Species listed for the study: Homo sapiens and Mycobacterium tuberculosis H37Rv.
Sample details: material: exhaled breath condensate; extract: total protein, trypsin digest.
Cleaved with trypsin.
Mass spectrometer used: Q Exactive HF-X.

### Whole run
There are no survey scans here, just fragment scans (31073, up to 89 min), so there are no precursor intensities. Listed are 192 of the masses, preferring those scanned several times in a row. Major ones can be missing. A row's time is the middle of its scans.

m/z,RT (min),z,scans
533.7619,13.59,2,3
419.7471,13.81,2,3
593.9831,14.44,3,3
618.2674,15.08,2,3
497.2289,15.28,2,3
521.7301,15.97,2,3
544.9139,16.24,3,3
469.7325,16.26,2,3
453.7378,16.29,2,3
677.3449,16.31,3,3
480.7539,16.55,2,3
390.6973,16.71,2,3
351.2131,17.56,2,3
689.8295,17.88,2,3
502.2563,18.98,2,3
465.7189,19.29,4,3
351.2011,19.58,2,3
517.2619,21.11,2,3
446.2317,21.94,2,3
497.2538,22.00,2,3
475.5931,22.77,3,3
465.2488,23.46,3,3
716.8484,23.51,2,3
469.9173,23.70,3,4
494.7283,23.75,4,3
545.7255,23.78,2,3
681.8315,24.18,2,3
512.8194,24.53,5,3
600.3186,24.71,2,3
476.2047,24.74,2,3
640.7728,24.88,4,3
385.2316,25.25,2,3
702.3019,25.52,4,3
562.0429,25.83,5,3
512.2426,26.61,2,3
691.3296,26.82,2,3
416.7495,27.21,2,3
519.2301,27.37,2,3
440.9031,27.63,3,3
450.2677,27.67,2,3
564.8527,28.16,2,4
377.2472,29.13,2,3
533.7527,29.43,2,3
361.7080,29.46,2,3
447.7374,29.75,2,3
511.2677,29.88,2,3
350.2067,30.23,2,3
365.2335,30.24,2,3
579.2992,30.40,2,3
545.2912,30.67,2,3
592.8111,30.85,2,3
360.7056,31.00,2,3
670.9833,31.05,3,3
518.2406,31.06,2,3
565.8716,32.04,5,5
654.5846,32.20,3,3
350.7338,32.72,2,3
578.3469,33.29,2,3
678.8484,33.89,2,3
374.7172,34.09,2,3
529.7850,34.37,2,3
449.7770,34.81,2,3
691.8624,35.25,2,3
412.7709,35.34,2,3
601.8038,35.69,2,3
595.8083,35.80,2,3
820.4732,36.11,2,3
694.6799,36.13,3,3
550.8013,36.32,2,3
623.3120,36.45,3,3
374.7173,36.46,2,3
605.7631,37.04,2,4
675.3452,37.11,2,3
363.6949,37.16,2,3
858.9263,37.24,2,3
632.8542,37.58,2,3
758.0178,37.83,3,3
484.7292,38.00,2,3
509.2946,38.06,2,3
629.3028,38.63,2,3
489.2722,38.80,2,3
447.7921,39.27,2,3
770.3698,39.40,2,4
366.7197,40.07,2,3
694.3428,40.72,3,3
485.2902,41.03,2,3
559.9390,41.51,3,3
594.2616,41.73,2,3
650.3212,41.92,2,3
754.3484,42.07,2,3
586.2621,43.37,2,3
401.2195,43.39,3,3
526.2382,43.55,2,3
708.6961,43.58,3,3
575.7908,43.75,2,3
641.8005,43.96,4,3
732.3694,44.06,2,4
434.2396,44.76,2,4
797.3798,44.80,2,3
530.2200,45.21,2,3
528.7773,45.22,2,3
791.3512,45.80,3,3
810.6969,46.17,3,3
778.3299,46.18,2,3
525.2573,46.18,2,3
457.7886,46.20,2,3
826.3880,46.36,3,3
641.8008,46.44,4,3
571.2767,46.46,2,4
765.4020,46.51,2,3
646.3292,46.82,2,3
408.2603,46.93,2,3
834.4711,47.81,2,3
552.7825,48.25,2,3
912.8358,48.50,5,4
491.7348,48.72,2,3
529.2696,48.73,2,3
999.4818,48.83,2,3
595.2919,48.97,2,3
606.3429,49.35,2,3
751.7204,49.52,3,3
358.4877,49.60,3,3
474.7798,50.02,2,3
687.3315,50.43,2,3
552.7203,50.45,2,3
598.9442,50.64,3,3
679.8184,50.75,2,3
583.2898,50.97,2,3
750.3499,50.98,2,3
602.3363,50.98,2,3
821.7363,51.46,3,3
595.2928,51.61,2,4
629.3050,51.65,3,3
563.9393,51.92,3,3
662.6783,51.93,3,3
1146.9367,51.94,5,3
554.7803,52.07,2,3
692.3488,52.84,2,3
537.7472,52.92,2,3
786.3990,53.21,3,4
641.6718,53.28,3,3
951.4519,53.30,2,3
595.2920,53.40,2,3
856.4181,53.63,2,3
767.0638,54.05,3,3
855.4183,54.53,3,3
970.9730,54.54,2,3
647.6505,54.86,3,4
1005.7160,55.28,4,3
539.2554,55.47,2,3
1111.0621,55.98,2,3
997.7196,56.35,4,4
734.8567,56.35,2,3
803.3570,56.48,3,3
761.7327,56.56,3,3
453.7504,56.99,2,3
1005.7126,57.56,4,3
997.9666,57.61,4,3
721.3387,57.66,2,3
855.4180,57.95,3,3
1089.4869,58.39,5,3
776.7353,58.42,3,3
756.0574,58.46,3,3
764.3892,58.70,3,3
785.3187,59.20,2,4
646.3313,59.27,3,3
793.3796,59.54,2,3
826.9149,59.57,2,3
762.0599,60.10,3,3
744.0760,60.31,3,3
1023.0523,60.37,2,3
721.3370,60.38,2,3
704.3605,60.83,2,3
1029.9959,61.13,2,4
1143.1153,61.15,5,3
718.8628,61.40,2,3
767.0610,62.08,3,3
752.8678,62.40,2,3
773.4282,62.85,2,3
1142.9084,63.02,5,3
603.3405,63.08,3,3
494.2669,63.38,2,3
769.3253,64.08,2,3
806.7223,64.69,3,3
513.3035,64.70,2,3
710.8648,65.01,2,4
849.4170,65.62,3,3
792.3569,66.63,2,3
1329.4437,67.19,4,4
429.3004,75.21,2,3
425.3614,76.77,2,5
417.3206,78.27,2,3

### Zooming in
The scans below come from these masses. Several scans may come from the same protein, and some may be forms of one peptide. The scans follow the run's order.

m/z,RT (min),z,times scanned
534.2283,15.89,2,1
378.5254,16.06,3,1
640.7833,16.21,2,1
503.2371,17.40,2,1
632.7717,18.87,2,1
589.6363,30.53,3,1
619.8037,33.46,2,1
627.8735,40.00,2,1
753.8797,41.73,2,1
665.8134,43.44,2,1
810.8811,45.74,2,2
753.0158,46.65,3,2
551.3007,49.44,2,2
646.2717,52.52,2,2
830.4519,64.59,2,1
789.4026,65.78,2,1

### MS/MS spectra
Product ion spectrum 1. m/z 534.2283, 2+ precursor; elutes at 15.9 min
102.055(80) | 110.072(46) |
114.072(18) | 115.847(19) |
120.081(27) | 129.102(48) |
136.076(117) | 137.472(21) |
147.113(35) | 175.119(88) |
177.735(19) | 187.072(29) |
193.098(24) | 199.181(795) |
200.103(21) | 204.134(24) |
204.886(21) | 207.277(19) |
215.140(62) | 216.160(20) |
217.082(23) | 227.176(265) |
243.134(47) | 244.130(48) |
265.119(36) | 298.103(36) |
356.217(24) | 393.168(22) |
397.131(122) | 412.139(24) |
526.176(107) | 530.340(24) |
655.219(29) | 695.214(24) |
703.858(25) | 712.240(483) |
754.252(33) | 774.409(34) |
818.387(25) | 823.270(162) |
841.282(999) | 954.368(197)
Best match: LLEGEEC(+119.00)R
Assignment confidence: highly likely, 90%
From: Keratin, type II cytoskeletal 2 epidermal (KRT2, P35908, Homo sapiens) (or a close relative)
Fragment ions: imm. E at 102.055; y1 at 175.119; int(EG) at 187.072; a2 at 199.181; int(LE-CO) at 215.140; b2 at 227.176; int(LE) at 243.134; b3 at 356.217; y2 at 397.131; y6-H2O^2+ at 412.139; y3 at 526.176; y4 at 655.219; y5-NH3 at 695.214; y5 at 712.240; y6-H2O at 823.270; y6 at 841.282; y7 at 954.368

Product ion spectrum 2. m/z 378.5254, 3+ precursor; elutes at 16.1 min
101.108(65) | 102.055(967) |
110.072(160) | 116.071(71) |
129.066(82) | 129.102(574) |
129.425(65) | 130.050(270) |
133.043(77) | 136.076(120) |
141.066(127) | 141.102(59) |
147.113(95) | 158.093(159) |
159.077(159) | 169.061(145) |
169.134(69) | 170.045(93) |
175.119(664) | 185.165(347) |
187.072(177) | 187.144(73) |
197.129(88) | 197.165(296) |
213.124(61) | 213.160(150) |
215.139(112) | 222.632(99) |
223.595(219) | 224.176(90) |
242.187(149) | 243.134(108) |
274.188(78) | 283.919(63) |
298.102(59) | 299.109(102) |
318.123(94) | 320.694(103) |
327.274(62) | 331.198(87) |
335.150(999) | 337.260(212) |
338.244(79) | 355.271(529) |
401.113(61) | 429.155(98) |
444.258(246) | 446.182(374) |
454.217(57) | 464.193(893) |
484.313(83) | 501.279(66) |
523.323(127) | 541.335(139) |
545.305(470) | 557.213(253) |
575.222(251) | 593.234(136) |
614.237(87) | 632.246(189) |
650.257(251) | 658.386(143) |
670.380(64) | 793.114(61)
Best match: KLLEGEEC(+57.02)R
Assignment confidence: almost certain, 99%
From: Keratin, type II cytoskeletal 2 epidermal (KRT2, P35908, Homo sapiens) (or a close relative)
Fragment ions: a1 at 101.108; imm. E at 102.055; imm. C(cam) at 133.043; y1-NH3 at 158.093; int(EG-CO) at 159.077; int(EG-H2O) at 169.061; b3-H2O^2+ at 169.134; y1 at 175.119; int(EG) at 187.072; int(LE-CO) at 215.139; y3-H2O^2+ at 223.595; b2-H2O at 224.176; b2 at 242.187; int(LE) at 243.134; y2-NH3 at 318.123; a3 at 327.274; y2 at 335.150; b3-H2O at 337.260; b3-NH3 at 338.244; b3 at 355.271; y3-H2O at 446.182; y3 at 464.193; b4 at 484.313; b5-H2O at 523.323; b5 at 541.335; y4-H2O at 575.222; y4 at 593.234; y5-H2O at 632.246; y5 at 650.257; b6 at 670.380

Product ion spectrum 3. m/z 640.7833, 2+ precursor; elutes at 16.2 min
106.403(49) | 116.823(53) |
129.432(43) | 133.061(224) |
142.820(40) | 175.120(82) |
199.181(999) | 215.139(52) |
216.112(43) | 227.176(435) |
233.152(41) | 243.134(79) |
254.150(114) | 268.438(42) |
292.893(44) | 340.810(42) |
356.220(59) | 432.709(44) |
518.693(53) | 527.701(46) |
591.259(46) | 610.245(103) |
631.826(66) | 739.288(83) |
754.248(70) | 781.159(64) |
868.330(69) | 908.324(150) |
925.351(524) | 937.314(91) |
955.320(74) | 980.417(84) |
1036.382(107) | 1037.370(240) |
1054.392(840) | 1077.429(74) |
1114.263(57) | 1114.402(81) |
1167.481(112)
Relative to scan 1, this peptide measures about 213.11 Da heavier. The peaks in common include that scan's b2 and b3. Shifted by that mass: scan 1's y2 to 610.245 (y5 here), y3 to 739.288 (y6 here), y4 to 868.330 (y7 here), y5 to 925.351 (y8 here), y6 to 1054.392 (y9 here).
Best match: LLEGEEC(+57.02)RMSG
Assignment confidence: almost certain, 99%
From: Keratin, type II cytoskeletal 2 epidermal (KRT2, P35908, Homo sapiens) (or a close relative)
Fragment ions: a2 at 199.181; int(LE-CO) at 215.139; b2 at 227.176; int(LE) at 243.134; b3 at 356.220; y9-H2O^2+ at 518.693; y9^2+ at 527.701; y5 at 610.245; y6 at 739.288; y7 at 868.330; y8-NH3 at 908.324; y8 at 925.351; y9-H2O at 1036.382; y9-NH3 at 1037.370; y9 at 1054.392; y10 at 1167.481

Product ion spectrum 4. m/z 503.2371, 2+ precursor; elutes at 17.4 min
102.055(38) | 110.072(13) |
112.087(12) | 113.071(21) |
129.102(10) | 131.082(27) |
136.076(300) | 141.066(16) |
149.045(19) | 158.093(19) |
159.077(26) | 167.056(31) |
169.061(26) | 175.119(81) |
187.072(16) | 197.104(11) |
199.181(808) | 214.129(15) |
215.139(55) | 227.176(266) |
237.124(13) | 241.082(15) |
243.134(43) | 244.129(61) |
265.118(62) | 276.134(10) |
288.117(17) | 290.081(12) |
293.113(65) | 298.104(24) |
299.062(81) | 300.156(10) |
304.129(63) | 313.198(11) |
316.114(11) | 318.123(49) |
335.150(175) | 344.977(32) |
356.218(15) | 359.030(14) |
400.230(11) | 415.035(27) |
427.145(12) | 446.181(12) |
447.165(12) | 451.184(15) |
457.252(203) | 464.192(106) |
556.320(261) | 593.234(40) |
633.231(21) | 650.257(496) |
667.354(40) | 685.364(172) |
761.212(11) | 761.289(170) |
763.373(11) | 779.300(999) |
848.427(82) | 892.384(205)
Against scan 1, this peptide measures about 61.98 Da lighter. Recurring here: scan 1's b2, b3 and y1. Shifted by that mass: that scan's y2 to 335.150, y3 to 464.192, y4 to 593.234, y5 to 650.257, y6 to 779.300.
Best match: LLEGEEC(+57.02)R
Assignment confidence: almost certain, 99%
From: Keratin, type II cytoskeletal 2 epidermal (KRT2, P35908, Homo sapiens) (or a close relative)
Fragment ions: imm. E at 102.055; imm. R-NH3 at 112.087; y1-NH3 at 158.093; int(EG-CO) at 159.077; int(EG-H2O) at 169.061; y1 at 175.119; int(EG) at 187.072; a2 at 199.181; int(LE-CO) at 215.139; b2 at 227.176; int(LE) at 243.134; y4-H2O^2+ at 288.117; int(EC(+57.02)) at 290.081; int(EGE-H2O) at 298.104; int(LEG) at 300.156; int(EGE) at 316.114; y2-NH3 at 318.123; y2 at 335.150; b3 at 356.218; y3-H2O at 446.181; y3-NH3 at 447.165; y3 at 464.192; y4 at 593.234; y5-NH3 at 633.231; y5 at 650.257; y6-H2O at 761.289; y6 at 779.300; y7 at 892.384

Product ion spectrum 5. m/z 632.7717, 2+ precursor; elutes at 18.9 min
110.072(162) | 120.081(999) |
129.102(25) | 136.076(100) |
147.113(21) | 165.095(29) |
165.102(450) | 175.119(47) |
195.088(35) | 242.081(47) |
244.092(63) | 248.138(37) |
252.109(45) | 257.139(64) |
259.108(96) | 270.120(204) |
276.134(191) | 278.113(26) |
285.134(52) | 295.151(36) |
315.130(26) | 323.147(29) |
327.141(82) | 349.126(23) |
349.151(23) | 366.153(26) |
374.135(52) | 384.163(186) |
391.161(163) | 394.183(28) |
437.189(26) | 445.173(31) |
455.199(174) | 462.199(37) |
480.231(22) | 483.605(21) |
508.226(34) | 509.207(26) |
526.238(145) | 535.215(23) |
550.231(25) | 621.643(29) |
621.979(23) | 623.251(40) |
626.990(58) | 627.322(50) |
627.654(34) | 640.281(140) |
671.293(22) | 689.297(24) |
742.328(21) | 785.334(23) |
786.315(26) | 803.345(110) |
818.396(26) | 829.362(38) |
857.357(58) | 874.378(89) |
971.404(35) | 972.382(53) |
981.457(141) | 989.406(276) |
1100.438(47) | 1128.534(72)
Best match: FQDAYNAAGGHN
Assignment confidence: almost certain, 99%
From: Diacylglycerol acyltransferase/mycolyltransferase Ag85B (fbpB, P9WQP1, Mycobacterium tuberculosis)
Fragment ions: imm. H at 110.072; imm. F at 120.081; imm. Y at 136.076; int(GH) at 195.088; int(QD) at 244.092; a2 at 248.138; y2-H2O at 252.109; b2-NH3 at 259.108; y2 at 270.120; b2 at 276.134; int(YN) at 278.113; int(QDA) at 315.130; int(AGGH) at 323.147; y3 at 327.141; int(AYN) at 349.151; y4-H2O at 366.153; b3-NH3 at 374.135; y4 at 384.163; b3 at 391.161; b4-NH3 at 445.173; y5 at 455.199; b4 at 462.199; y6-NH3 at 509.207; y6 at 526.238; y11-H2O^2+ at 550.231; y7-NH3 at 623.251; y7 at 640.281; y8-NH3 at 786.315; y8 at 803.345; y9-NH3 at 857.357; y9 at 874.378; y10-H2O at 971.404; y10-NH3 at 972.382; y10 at 989.406; y11-NH3 at 1100.438

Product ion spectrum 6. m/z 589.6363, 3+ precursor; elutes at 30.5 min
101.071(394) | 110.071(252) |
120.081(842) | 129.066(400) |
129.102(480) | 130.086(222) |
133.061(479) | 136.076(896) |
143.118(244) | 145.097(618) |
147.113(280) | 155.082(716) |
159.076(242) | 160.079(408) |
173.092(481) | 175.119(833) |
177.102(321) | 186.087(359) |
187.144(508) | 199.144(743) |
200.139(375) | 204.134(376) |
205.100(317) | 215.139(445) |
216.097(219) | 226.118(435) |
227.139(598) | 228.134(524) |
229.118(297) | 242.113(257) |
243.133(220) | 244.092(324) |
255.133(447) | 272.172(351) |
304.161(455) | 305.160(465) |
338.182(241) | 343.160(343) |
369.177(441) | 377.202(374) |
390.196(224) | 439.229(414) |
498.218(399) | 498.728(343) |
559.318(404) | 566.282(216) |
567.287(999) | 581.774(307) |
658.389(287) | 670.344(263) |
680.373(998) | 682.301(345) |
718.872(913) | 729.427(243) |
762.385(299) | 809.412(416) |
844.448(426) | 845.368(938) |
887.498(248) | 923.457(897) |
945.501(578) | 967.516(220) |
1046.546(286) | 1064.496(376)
Best match: ATASPGSLDLEQHELAK
Assignment confidence: highly likely, 90%
From: Probable enoyl-CoA hydratase EchA14 (echA14, P9WNN5, Mycobacterium tuberculosis)
Fragment ions: imm. Q at 101.071; imm. H at 110.071; y1-H2O at 129.102; y1-NH3 at 130.086; a2 at 145.097; y1 at 147.113; b2-H2O at 155.082; b2 at 173.092; y2-H2O at 200.139; b3-H2O at 226.118; y12^2+ at 670.344; y13^2+ at 718.872; y14^2+ at 762.385; y8 at 967.516
Looks chimeric with: GAGFYEYADGK (2+, m/z 589.26): b2 at 129.066; b3 at 186.087; y2 at 204.134; y4 at 390.196; y6 at 682.301; y7 at 845.368

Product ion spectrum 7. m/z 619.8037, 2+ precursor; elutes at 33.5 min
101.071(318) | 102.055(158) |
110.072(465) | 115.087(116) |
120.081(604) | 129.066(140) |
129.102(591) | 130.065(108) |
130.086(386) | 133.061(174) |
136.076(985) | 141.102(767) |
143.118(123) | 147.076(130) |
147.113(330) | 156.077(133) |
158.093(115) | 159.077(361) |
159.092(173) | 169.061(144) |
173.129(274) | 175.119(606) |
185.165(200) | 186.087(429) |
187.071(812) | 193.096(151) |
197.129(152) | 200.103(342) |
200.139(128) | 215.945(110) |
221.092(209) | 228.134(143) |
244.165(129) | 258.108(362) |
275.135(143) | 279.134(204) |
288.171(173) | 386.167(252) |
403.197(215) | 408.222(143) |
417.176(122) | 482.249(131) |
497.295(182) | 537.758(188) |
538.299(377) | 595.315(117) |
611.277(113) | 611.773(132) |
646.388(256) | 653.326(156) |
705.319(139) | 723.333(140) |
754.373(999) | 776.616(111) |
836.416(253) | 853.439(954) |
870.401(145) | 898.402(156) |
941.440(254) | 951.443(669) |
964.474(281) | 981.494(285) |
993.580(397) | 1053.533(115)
Best match: DAAQVTDSYLR
Assignment confidence: almost certain, 99%
From: proline dehydrogenase (Rv1188, O50444, Mycobacterium tuberculosis)
Fragment ions: imm. Q at 101.071; imm. Y at 136.076; y1-NH3 at 158.093; a2 at 159.077; b2-H2O at 169.061; y1 at 175.119; b2 at 187.071; b3 at 258.108; b4 at 386.167; y8-H2O^2+ at 482.249; y4 at 538.299; y5 at 653.326; y6 at 754.373; y7-NH3 at 836.416; y7 at 853.439; y8-NH3 at 964.474; y8 at 981.494

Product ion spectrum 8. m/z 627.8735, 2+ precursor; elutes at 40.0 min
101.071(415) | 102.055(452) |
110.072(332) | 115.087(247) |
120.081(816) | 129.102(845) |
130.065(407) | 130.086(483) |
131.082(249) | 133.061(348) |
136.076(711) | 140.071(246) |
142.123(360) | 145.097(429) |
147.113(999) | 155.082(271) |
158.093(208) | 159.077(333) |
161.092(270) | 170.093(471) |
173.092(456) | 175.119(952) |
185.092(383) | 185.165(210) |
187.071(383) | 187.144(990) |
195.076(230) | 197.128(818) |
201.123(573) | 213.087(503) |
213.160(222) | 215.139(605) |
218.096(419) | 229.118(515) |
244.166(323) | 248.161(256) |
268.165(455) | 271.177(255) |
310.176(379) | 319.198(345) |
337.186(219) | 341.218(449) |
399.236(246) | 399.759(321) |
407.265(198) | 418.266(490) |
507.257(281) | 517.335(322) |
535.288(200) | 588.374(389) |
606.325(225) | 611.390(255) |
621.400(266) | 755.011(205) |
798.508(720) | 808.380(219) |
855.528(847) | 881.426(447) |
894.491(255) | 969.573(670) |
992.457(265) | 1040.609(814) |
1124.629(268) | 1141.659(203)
Best match: ITANGPLAVVATK
Assignment confidence: almost certain, 99%
From: Enoyl-CoA hydratase EchA19 (echA1, P96404, Mycobacterium tuberculosis)
Fragment ions: y1-H2O at 129.102; y1-NH3 at 130.086; y1 at 147.113; a2 at 187.144; b2-H2O at 197.128; b2 at 215.139; y2 at 248.161; b3-H2O at 268.165; y3 at 319.198; int(AVVA) at 341.218; y8^2+ at 399.759; y4 at 418.266; y5 at 517.335; y6 at 588.374; y8 at 798.508; y9 at 855.528; y10 at 969.573; y11 at 1040.609; y12-NH3 at 1124.629; y12 at 1141.659

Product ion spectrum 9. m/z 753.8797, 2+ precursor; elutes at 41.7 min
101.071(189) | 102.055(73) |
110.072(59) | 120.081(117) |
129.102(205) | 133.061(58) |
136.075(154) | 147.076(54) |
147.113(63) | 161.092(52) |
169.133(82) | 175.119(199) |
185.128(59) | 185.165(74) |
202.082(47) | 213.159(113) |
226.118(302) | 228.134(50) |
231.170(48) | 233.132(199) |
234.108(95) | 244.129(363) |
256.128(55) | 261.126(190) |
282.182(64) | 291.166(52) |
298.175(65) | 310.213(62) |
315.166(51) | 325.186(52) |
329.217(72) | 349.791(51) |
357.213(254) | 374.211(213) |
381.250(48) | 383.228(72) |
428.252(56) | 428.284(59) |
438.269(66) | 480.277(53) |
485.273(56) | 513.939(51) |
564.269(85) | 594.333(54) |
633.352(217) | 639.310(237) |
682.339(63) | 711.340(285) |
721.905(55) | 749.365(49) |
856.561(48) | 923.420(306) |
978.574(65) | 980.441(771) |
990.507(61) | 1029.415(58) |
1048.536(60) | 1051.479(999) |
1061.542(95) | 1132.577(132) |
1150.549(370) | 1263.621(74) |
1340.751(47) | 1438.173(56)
Best match: GSVLVAGPDFGTGSSR
Assignment confidence: almost certain, 99%
From: 3-isopropylmalate dehydratase small subunit (leuD, P9WK95, Mycobacterium tuberculosis)
Fragment ions: imm. F at 120.081; y1 at 175.119; int(VL-CO) at 185.165; int(VL) at 213.159; b3-H2O at 226.118; int(VAG) at 228.134; b3 at 244.129; int(VAGP) at 325.186; a4 at 329.217; b4 at 357.213; b5-H2O at 438.269; y6 at 564.269; y7 at 711.340; y9 at 923.420; y10 at 980.441; y11 at 1051.479; y12 at 1150.549; y13 at 1263.621
Looks chimeric with: M(+15.99)LLAAIQTEEVSGK (2+, m/z 753.40): y1 at 147.113; b2 at 261.126; y3 at 291.166; b3 at 374.211; y7 at 749.365; y9 at 990.507; y10 at 1061.542; y11 at 1132.577

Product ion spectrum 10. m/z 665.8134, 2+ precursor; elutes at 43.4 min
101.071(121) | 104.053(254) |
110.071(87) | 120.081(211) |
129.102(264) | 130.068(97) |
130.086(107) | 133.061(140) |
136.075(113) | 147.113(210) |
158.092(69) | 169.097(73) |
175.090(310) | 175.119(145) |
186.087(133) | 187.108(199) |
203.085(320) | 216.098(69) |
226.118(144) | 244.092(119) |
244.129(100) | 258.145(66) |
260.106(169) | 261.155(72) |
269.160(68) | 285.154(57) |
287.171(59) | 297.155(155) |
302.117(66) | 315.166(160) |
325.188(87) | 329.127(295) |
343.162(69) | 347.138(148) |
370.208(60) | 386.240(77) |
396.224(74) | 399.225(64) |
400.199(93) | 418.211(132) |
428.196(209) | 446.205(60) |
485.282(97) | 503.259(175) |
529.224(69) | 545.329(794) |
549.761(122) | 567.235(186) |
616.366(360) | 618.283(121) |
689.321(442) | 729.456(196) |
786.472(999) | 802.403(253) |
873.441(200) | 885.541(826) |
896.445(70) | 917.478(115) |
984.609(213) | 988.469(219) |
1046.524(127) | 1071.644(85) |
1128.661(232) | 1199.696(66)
Best match: N(+0.98)VQDAIADAEQR
Assignment confidence: highly likely, 95%
From: Keratin, type II cytoskeletal 2 epidermal (KRT2, P35908, Homo sapiens) (or a close relative)
Fragment ions: imm. Q at 101.071; y1-NH3 at 158.092; y1 at 175.119; a2 at 187.108; a3 at 315.166; b3 at 343.162; y4 at 503.259; b5 at 529.224; y10-H2O^2+ at 549.761; y5 at 618.283; y6 at 689.321; y7 at 802.403; y8 at 873.441; y9 at 988.469

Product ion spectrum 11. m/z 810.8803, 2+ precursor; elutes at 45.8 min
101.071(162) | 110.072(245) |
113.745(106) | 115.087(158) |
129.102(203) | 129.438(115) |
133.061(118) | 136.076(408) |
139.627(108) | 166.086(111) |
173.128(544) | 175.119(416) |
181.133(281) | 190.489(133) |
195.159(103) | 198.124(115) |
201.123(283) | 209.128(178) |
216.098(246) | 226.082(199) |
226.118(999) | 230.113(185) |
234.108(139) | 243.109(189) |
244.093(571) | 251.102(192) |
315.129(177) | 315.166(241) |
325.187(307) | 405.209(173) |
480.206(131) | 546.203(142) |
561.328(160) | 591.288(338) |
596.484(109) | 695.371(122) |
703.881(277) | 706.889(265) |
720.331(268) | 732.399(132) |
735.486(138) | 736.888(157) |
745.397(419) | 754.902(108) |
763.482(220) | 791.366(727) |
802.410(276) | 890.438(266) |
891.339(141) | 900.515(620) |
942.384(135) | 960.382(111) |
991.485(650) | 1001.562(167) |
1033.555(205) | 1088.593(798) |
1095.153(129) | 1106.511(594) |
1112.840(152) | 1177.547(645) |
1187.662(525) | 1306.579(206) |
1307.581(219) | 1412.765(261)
Best match: SLNEADTVAEWTER
Assignment confidence: almost certain, 99%
From: Tyrosine--tRNA ligase (tyrS, P9WFT1, Mycobacterium tuberculosis)
Fragment ions: a2 at 173.128; y1 at 175.119; b2 at 201.123; int(NEA) at 315.129; b3 at 315.166; y3 at 405.209; y4 at 591.288; y5 at 720.331; y6 at 791.366; y7 at 890.438; y8 at 991.485; y9 at 1106.511; y10 at 1177.547; y11 at 1306.579; y11 isotope at 1307.581

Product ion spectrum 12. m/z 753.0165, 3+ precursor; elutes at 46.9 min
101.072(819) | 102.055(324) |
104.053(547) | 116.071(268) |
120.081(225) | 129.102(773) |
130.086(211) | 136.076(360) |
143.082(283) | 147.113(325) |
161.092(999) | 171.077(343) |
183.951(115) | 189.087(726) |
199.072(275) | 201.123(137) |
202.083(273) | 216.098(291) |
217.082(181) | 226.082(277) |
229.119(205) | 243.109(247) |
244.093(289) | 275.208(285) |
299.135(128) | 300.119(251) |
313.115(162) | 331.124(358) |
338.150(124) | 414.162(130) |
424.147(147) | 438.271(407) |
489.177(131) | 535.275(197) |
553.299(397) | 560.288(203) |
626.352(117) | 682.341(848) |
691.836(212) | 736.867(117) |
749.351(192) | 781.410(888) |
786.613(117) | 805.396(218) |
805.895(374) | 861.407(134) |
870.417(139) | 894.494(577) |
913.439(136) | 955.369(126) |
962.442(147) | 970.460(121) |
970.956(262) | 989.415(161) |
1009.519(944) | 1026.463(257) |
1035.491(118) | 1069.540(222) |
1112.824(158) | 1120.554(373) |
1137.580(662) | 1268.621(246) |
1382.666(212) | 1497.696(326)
Best match: TSQNSELN(+0.98)NMQDLVEDYKK
Assignment confidence: highly likely, 95%
From: Keratin, type II cytoskeletal 2 epidermal (KRT2, P35908, Homo sapiens) (or a close relative)
Fragment ions: imm. Q at 101.072; imm. E at 102.055; imm. M at 104.053; y1-H2O at 129.102; y1-NH3 at 130.086; imm. Y at 136.076; y1 at 147.113; a2 at 161.092; b2-H2O at 171.077; b2 at 189.087; int(SE-H2O) at 199.072; int(LN(+0.98)-CO) at 201.123; int(NS) at 202.083; int(SQ) at 216.098; int(SE) at 217.082; int(LN(+0.98)) at 229.119; int(QN) at 243.109; int(QD) at 244.093; y2 at 275.208; b3-H2O at 299.135; b3-NH3 at 300.119; int(NSE-H2O) at 313.115; int(NSE) at 331.124; b4-NH3 at 414.162; y3 at 438.271; int(N(+0.98)NMQ) at 489.177; y4 at 553.299; y9-H2O^2+ at 560.288; y5 at 682.341; y11^2+ at 691.836; y12^2+ at 749.351; y6 at 781.410; y13^2+ at 805.895; y14-H2O^2+ at 861.407; y14^2+ at 870.417; y7 at 894.494; y16-NH3^2+ at 962.442; y16^2+ at 970.956; b9 at 989.415; y8 at 1009.519; y17-NH3^2+ at 1026.463; y9-NH3 at 1120.554; y9 at 1137.580; y10 at 1268.621; y11 at 1382.666; y12 at 1497.696

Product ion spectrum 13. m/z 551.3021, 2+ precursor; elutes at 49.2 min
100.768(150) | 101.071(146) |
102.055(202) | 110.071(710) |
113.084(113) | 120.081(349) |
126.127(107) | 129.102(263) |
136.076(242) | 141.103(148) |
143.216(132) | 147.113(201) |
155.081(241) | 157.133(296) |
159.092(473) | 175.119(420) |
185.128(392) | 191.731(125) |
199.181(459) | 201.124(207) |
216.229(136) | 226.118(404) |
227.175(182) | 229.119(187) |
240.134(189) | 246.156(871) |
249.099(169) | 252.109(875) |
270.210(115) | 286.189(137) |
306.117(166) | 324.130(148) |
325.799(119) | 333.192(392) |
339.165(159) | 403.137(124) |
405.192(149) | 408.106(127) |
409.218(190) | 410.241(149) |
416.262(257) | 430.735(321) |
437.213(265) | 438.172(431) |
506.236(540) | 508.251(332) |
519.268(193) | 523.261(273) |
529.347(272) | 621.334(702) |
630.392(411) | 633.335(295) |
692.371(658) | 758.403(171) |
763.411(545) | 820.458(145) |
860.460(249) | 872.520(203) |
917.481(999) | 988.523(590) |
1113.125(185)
Best match: IAGPAALFDAR
Assignment confidence: highly likely, 90%
From: Probable enoyl-CoA hydratase EchA14 (echA14, P9WNN5, Mycobacterium tuberculosis)
Fragment ions: imm. F at 120.081; a2 at 157.133; y1 at 175.119; b2 at 185.128; int(AGP) at 226.118; int(PAA) at 240.134; y2 at 246.156; b5 at 410.241; y8^2+ at 430.735; y4 at 508.251; y5 at 621.334; y6 at 692.371; y7 at 763.411; y8 at 860.460; y9 at 917.481; y10 at 988.523

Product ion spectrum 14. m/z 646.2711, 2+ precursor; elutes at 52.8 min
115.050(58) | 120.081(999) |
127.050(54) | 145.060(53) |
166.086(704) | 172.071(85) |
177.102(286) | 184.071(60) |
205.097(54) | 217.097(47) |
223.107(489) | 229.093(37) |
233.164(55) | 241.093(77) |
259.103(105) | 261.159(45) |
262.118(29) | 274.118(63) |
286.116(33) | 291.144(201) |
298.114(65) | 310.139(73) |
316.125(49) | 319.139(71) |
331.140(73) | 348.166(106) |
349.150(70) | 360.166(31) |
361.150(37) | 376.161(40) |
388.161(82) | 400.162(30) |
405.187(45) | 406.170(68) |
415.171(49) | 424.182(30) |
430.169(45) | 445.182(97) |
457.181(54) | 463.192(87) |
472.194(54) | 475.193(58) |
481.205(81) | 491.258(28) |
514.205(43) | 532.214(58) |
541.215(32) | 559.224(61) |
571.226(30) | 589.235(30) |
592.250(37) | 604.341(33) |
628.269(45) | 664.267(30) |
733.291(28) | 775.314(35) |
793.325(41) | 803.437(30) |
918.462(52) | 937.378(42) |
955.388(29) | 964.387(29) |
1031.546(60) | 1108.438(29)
Best match: GGGFGGGSSFGGGSGF
Assignment confidence: almost certain, 99%
From: Keratin, type II cytoskeletal 2 epidermal (KRT2, P35908, Homo sapiens) (or a close relative)
Fragment ions: b2 at 115.050; imm. F at 120.081; int(GS-H2O) at 127.050; int(GS) at 145.060; y1 at 166.086; b3 at 172.071; y2-H2O at 205.097; y2 at 223.107; int(GGGS) at 259.103; int(GGF) at 262.118; a4 at 291.144; y3 at 310.139; b4 at 319.139; a5 at 348.166; y4-H2O at 349.150; b5 at 376.161; y5-H2O at 406.170; b6-H2O at 415.171; y5 at 424.182; y6-H2O at 463.192; b7-H2O at 472.194; y6 at 481.205; b8-H2O at 559.224; y7 at 628.269; b9 at 664.267; b10-H2O at 793.325; y12-H2O at 955.388; b13-H2O at 964.387; b15-H2O at 1108.438

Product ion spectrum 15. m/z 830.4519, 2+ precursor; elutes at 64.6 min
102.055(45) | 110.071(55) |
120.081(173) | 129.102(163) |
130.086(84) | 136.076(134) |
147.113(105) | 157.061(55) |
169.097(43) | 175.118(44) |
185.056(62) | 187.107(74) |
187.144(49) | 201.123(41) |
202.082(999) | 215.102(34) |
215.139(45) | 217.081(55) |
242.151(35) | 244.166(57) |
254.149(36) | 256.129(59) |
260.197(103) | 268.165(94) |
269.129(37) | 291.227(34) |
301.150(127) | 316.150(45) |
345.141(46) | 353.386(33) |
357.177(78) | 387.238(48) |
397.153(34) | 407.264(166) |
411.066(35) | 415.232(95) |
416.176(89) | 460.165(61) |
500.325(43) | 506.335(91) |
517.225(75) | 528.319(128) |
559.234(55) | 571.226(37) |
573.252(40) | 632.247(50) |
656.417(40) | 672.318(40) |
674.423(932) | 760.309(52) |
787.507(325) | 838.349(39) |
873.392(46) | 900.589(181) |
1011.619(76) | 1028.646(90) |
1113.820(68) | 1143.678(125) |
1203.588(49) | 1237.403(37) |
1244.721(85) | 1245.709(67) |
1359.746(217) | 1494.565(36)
Best match: SNVDTDQIIPAVFLK
Assignment confidence: almost certain, 99%
From: 3-isopropylmalate dehydratase small subunit (leuD, P9WK95, Mycobacterium tuberculosis)
Fragment ions: imm. F at 120.081; y1-H2O at 129.102; y1-NH3 at 130.086; y1 at 147.113; int(PA) at 169.097; b2-NH3 at 185.056; int(VD-CO) at 187.107; b2 at 202.082; int(VD) at 215.102; int(DT) at 217.081; int(QI) at 242.151; y2 at 260.197; int(PAV) at 268.165; b3 at 301.150; int(VDT) at 316.150; int(TDQ) at 345.141; int(DQI) at 357.177; y3 at 407.264; int(PAVF) at 415.232; b4 at 416.176; int(DTDQ) at 460.165; y4 at 506.335; b5 at 517.225; int(PAVFL) at 528.319; b6 at 632.247; y6 at 674.423; b7 at 760.309; y7 at 787.507; b8 at 873.392; y8 at 900.589; y9-NH3 at 1011.619; y9 at 1028.646; y10 at 1143.678; y11 at 1244.721; y12 at 1359.746

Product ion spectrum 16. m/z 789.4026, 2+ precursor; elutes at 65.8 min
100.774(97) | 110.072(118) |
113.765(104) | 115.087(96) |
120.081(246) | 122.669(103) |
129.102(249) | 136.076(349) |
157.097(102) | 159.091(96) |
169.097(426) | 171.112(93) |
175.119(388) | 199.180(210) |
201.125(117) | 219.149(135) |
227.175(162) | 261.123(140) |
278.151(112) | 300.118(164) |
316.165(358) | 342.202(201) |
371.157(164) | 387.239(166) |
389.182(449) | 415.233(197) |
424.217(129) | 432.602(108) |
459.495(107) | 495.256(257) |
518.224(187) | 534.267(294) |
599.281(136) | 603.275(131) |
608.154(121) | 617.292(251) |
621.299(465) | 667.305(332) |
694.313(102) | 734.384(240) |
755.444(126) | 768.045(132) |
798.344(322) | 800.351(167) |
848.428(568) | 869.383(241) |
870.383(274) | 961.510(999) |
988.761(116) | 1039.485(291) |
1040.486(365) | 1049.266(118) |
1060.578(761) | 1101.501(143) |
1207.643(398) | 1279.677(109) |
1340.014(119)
Best match: SDPAFVLNLSPFDR
Assignment confidence: almost certain, 99%
From: 3-isopropylmalate dehydratase small subunit (leuD, P9WK95, Mycobacterium tuberculosis)
Fragment ions: imm. F at 120.081; int(PA) at 169.097; y1 at 175.119; int(LS) at 201.125; b3 at 300.118; int(PAF) at 316.165; b4 at 371.157; int(PAFV) at 415.233; b5 at 518.224; y4 at 534.267; b6-H2O at 599.281; b6 at 617.292; y5 at 621.299; y6 at 734.384; y7 at 848.428; y8 at 961.510; y9 at 1060.578; y10 at 1207.643

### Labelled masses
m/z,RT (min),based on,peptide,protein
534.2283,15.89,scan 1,LLEGEEC(+119.00)R,KRT2 (or a close relative)
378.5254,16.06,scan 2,KLLEGEEC(+57.02)R,KRT2 (or a close relative)
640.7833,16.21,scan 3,LLEGEEC(+57.02)RMSG,KRT2 (or a close relative)
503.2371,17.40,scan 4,LLEGEEC(+57.02)R,KRT2 (or a close relative)
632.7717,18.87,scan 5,FQDAYNAAGGHN,fbpB
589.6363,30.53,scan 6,ATASPGSLDLEQHELAK,echA14
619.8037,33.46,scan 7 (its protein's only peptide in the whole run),DAAQVTDSYLR,proline dehydrogenase (O50444) (rests on one peptide)
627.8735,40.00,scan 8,ITANGPLAVVATK,echA1
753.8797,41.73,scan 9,GSVLVAGPDFGTGSSR,leuD
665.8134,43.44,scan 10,N(+0.98)VQDAIADAEQR,KRT2 (or a close relative)
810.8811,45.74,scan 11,SLNEADTVAEWTER,tyrS
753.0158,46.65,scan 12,TSQNSELN(+0.98)NMQDLVEDYKK,KRT2 (or a close relative)
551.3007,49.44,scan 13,IAGPAALFDAR,echA14
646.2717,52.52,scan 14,GGGFGGGSSFGGGSGF,KRT2 (or a close relative)
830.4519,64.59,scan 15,SNVDTDQIIPAVFLK,leuD
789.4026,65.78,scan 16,SDPAFVLNLSPFDR,leuD

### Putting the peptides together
- Scans 1, 2, 3, 4, 10, 12 and 14: 6 peptides of Keratin, type II cytoskeletal 2 epidermal (KRT2, P35908, Homo sapiens). These scans cover residues 93-108, 248-266, 419-430 and 482-493 of its 639 residues. 3 of the peptides could also come from a close relative.
- Scans 6 and 13: 2 peptides of Probable enoyl-CoA hydratase EchA14 (echA14, P9WNN5, Mycobacterium tuberculosis). These scans cover residues 123-133 and 214-230 of its 256 residues.
- Scans 9, 15 and 16: 3 peptides of 3-isopropylmalate dehydratase small subunit (leuD, P9WK95, Mycobacterium tuberculosis). These scans cover residues 17-31 and 48-77 of its 198 residues.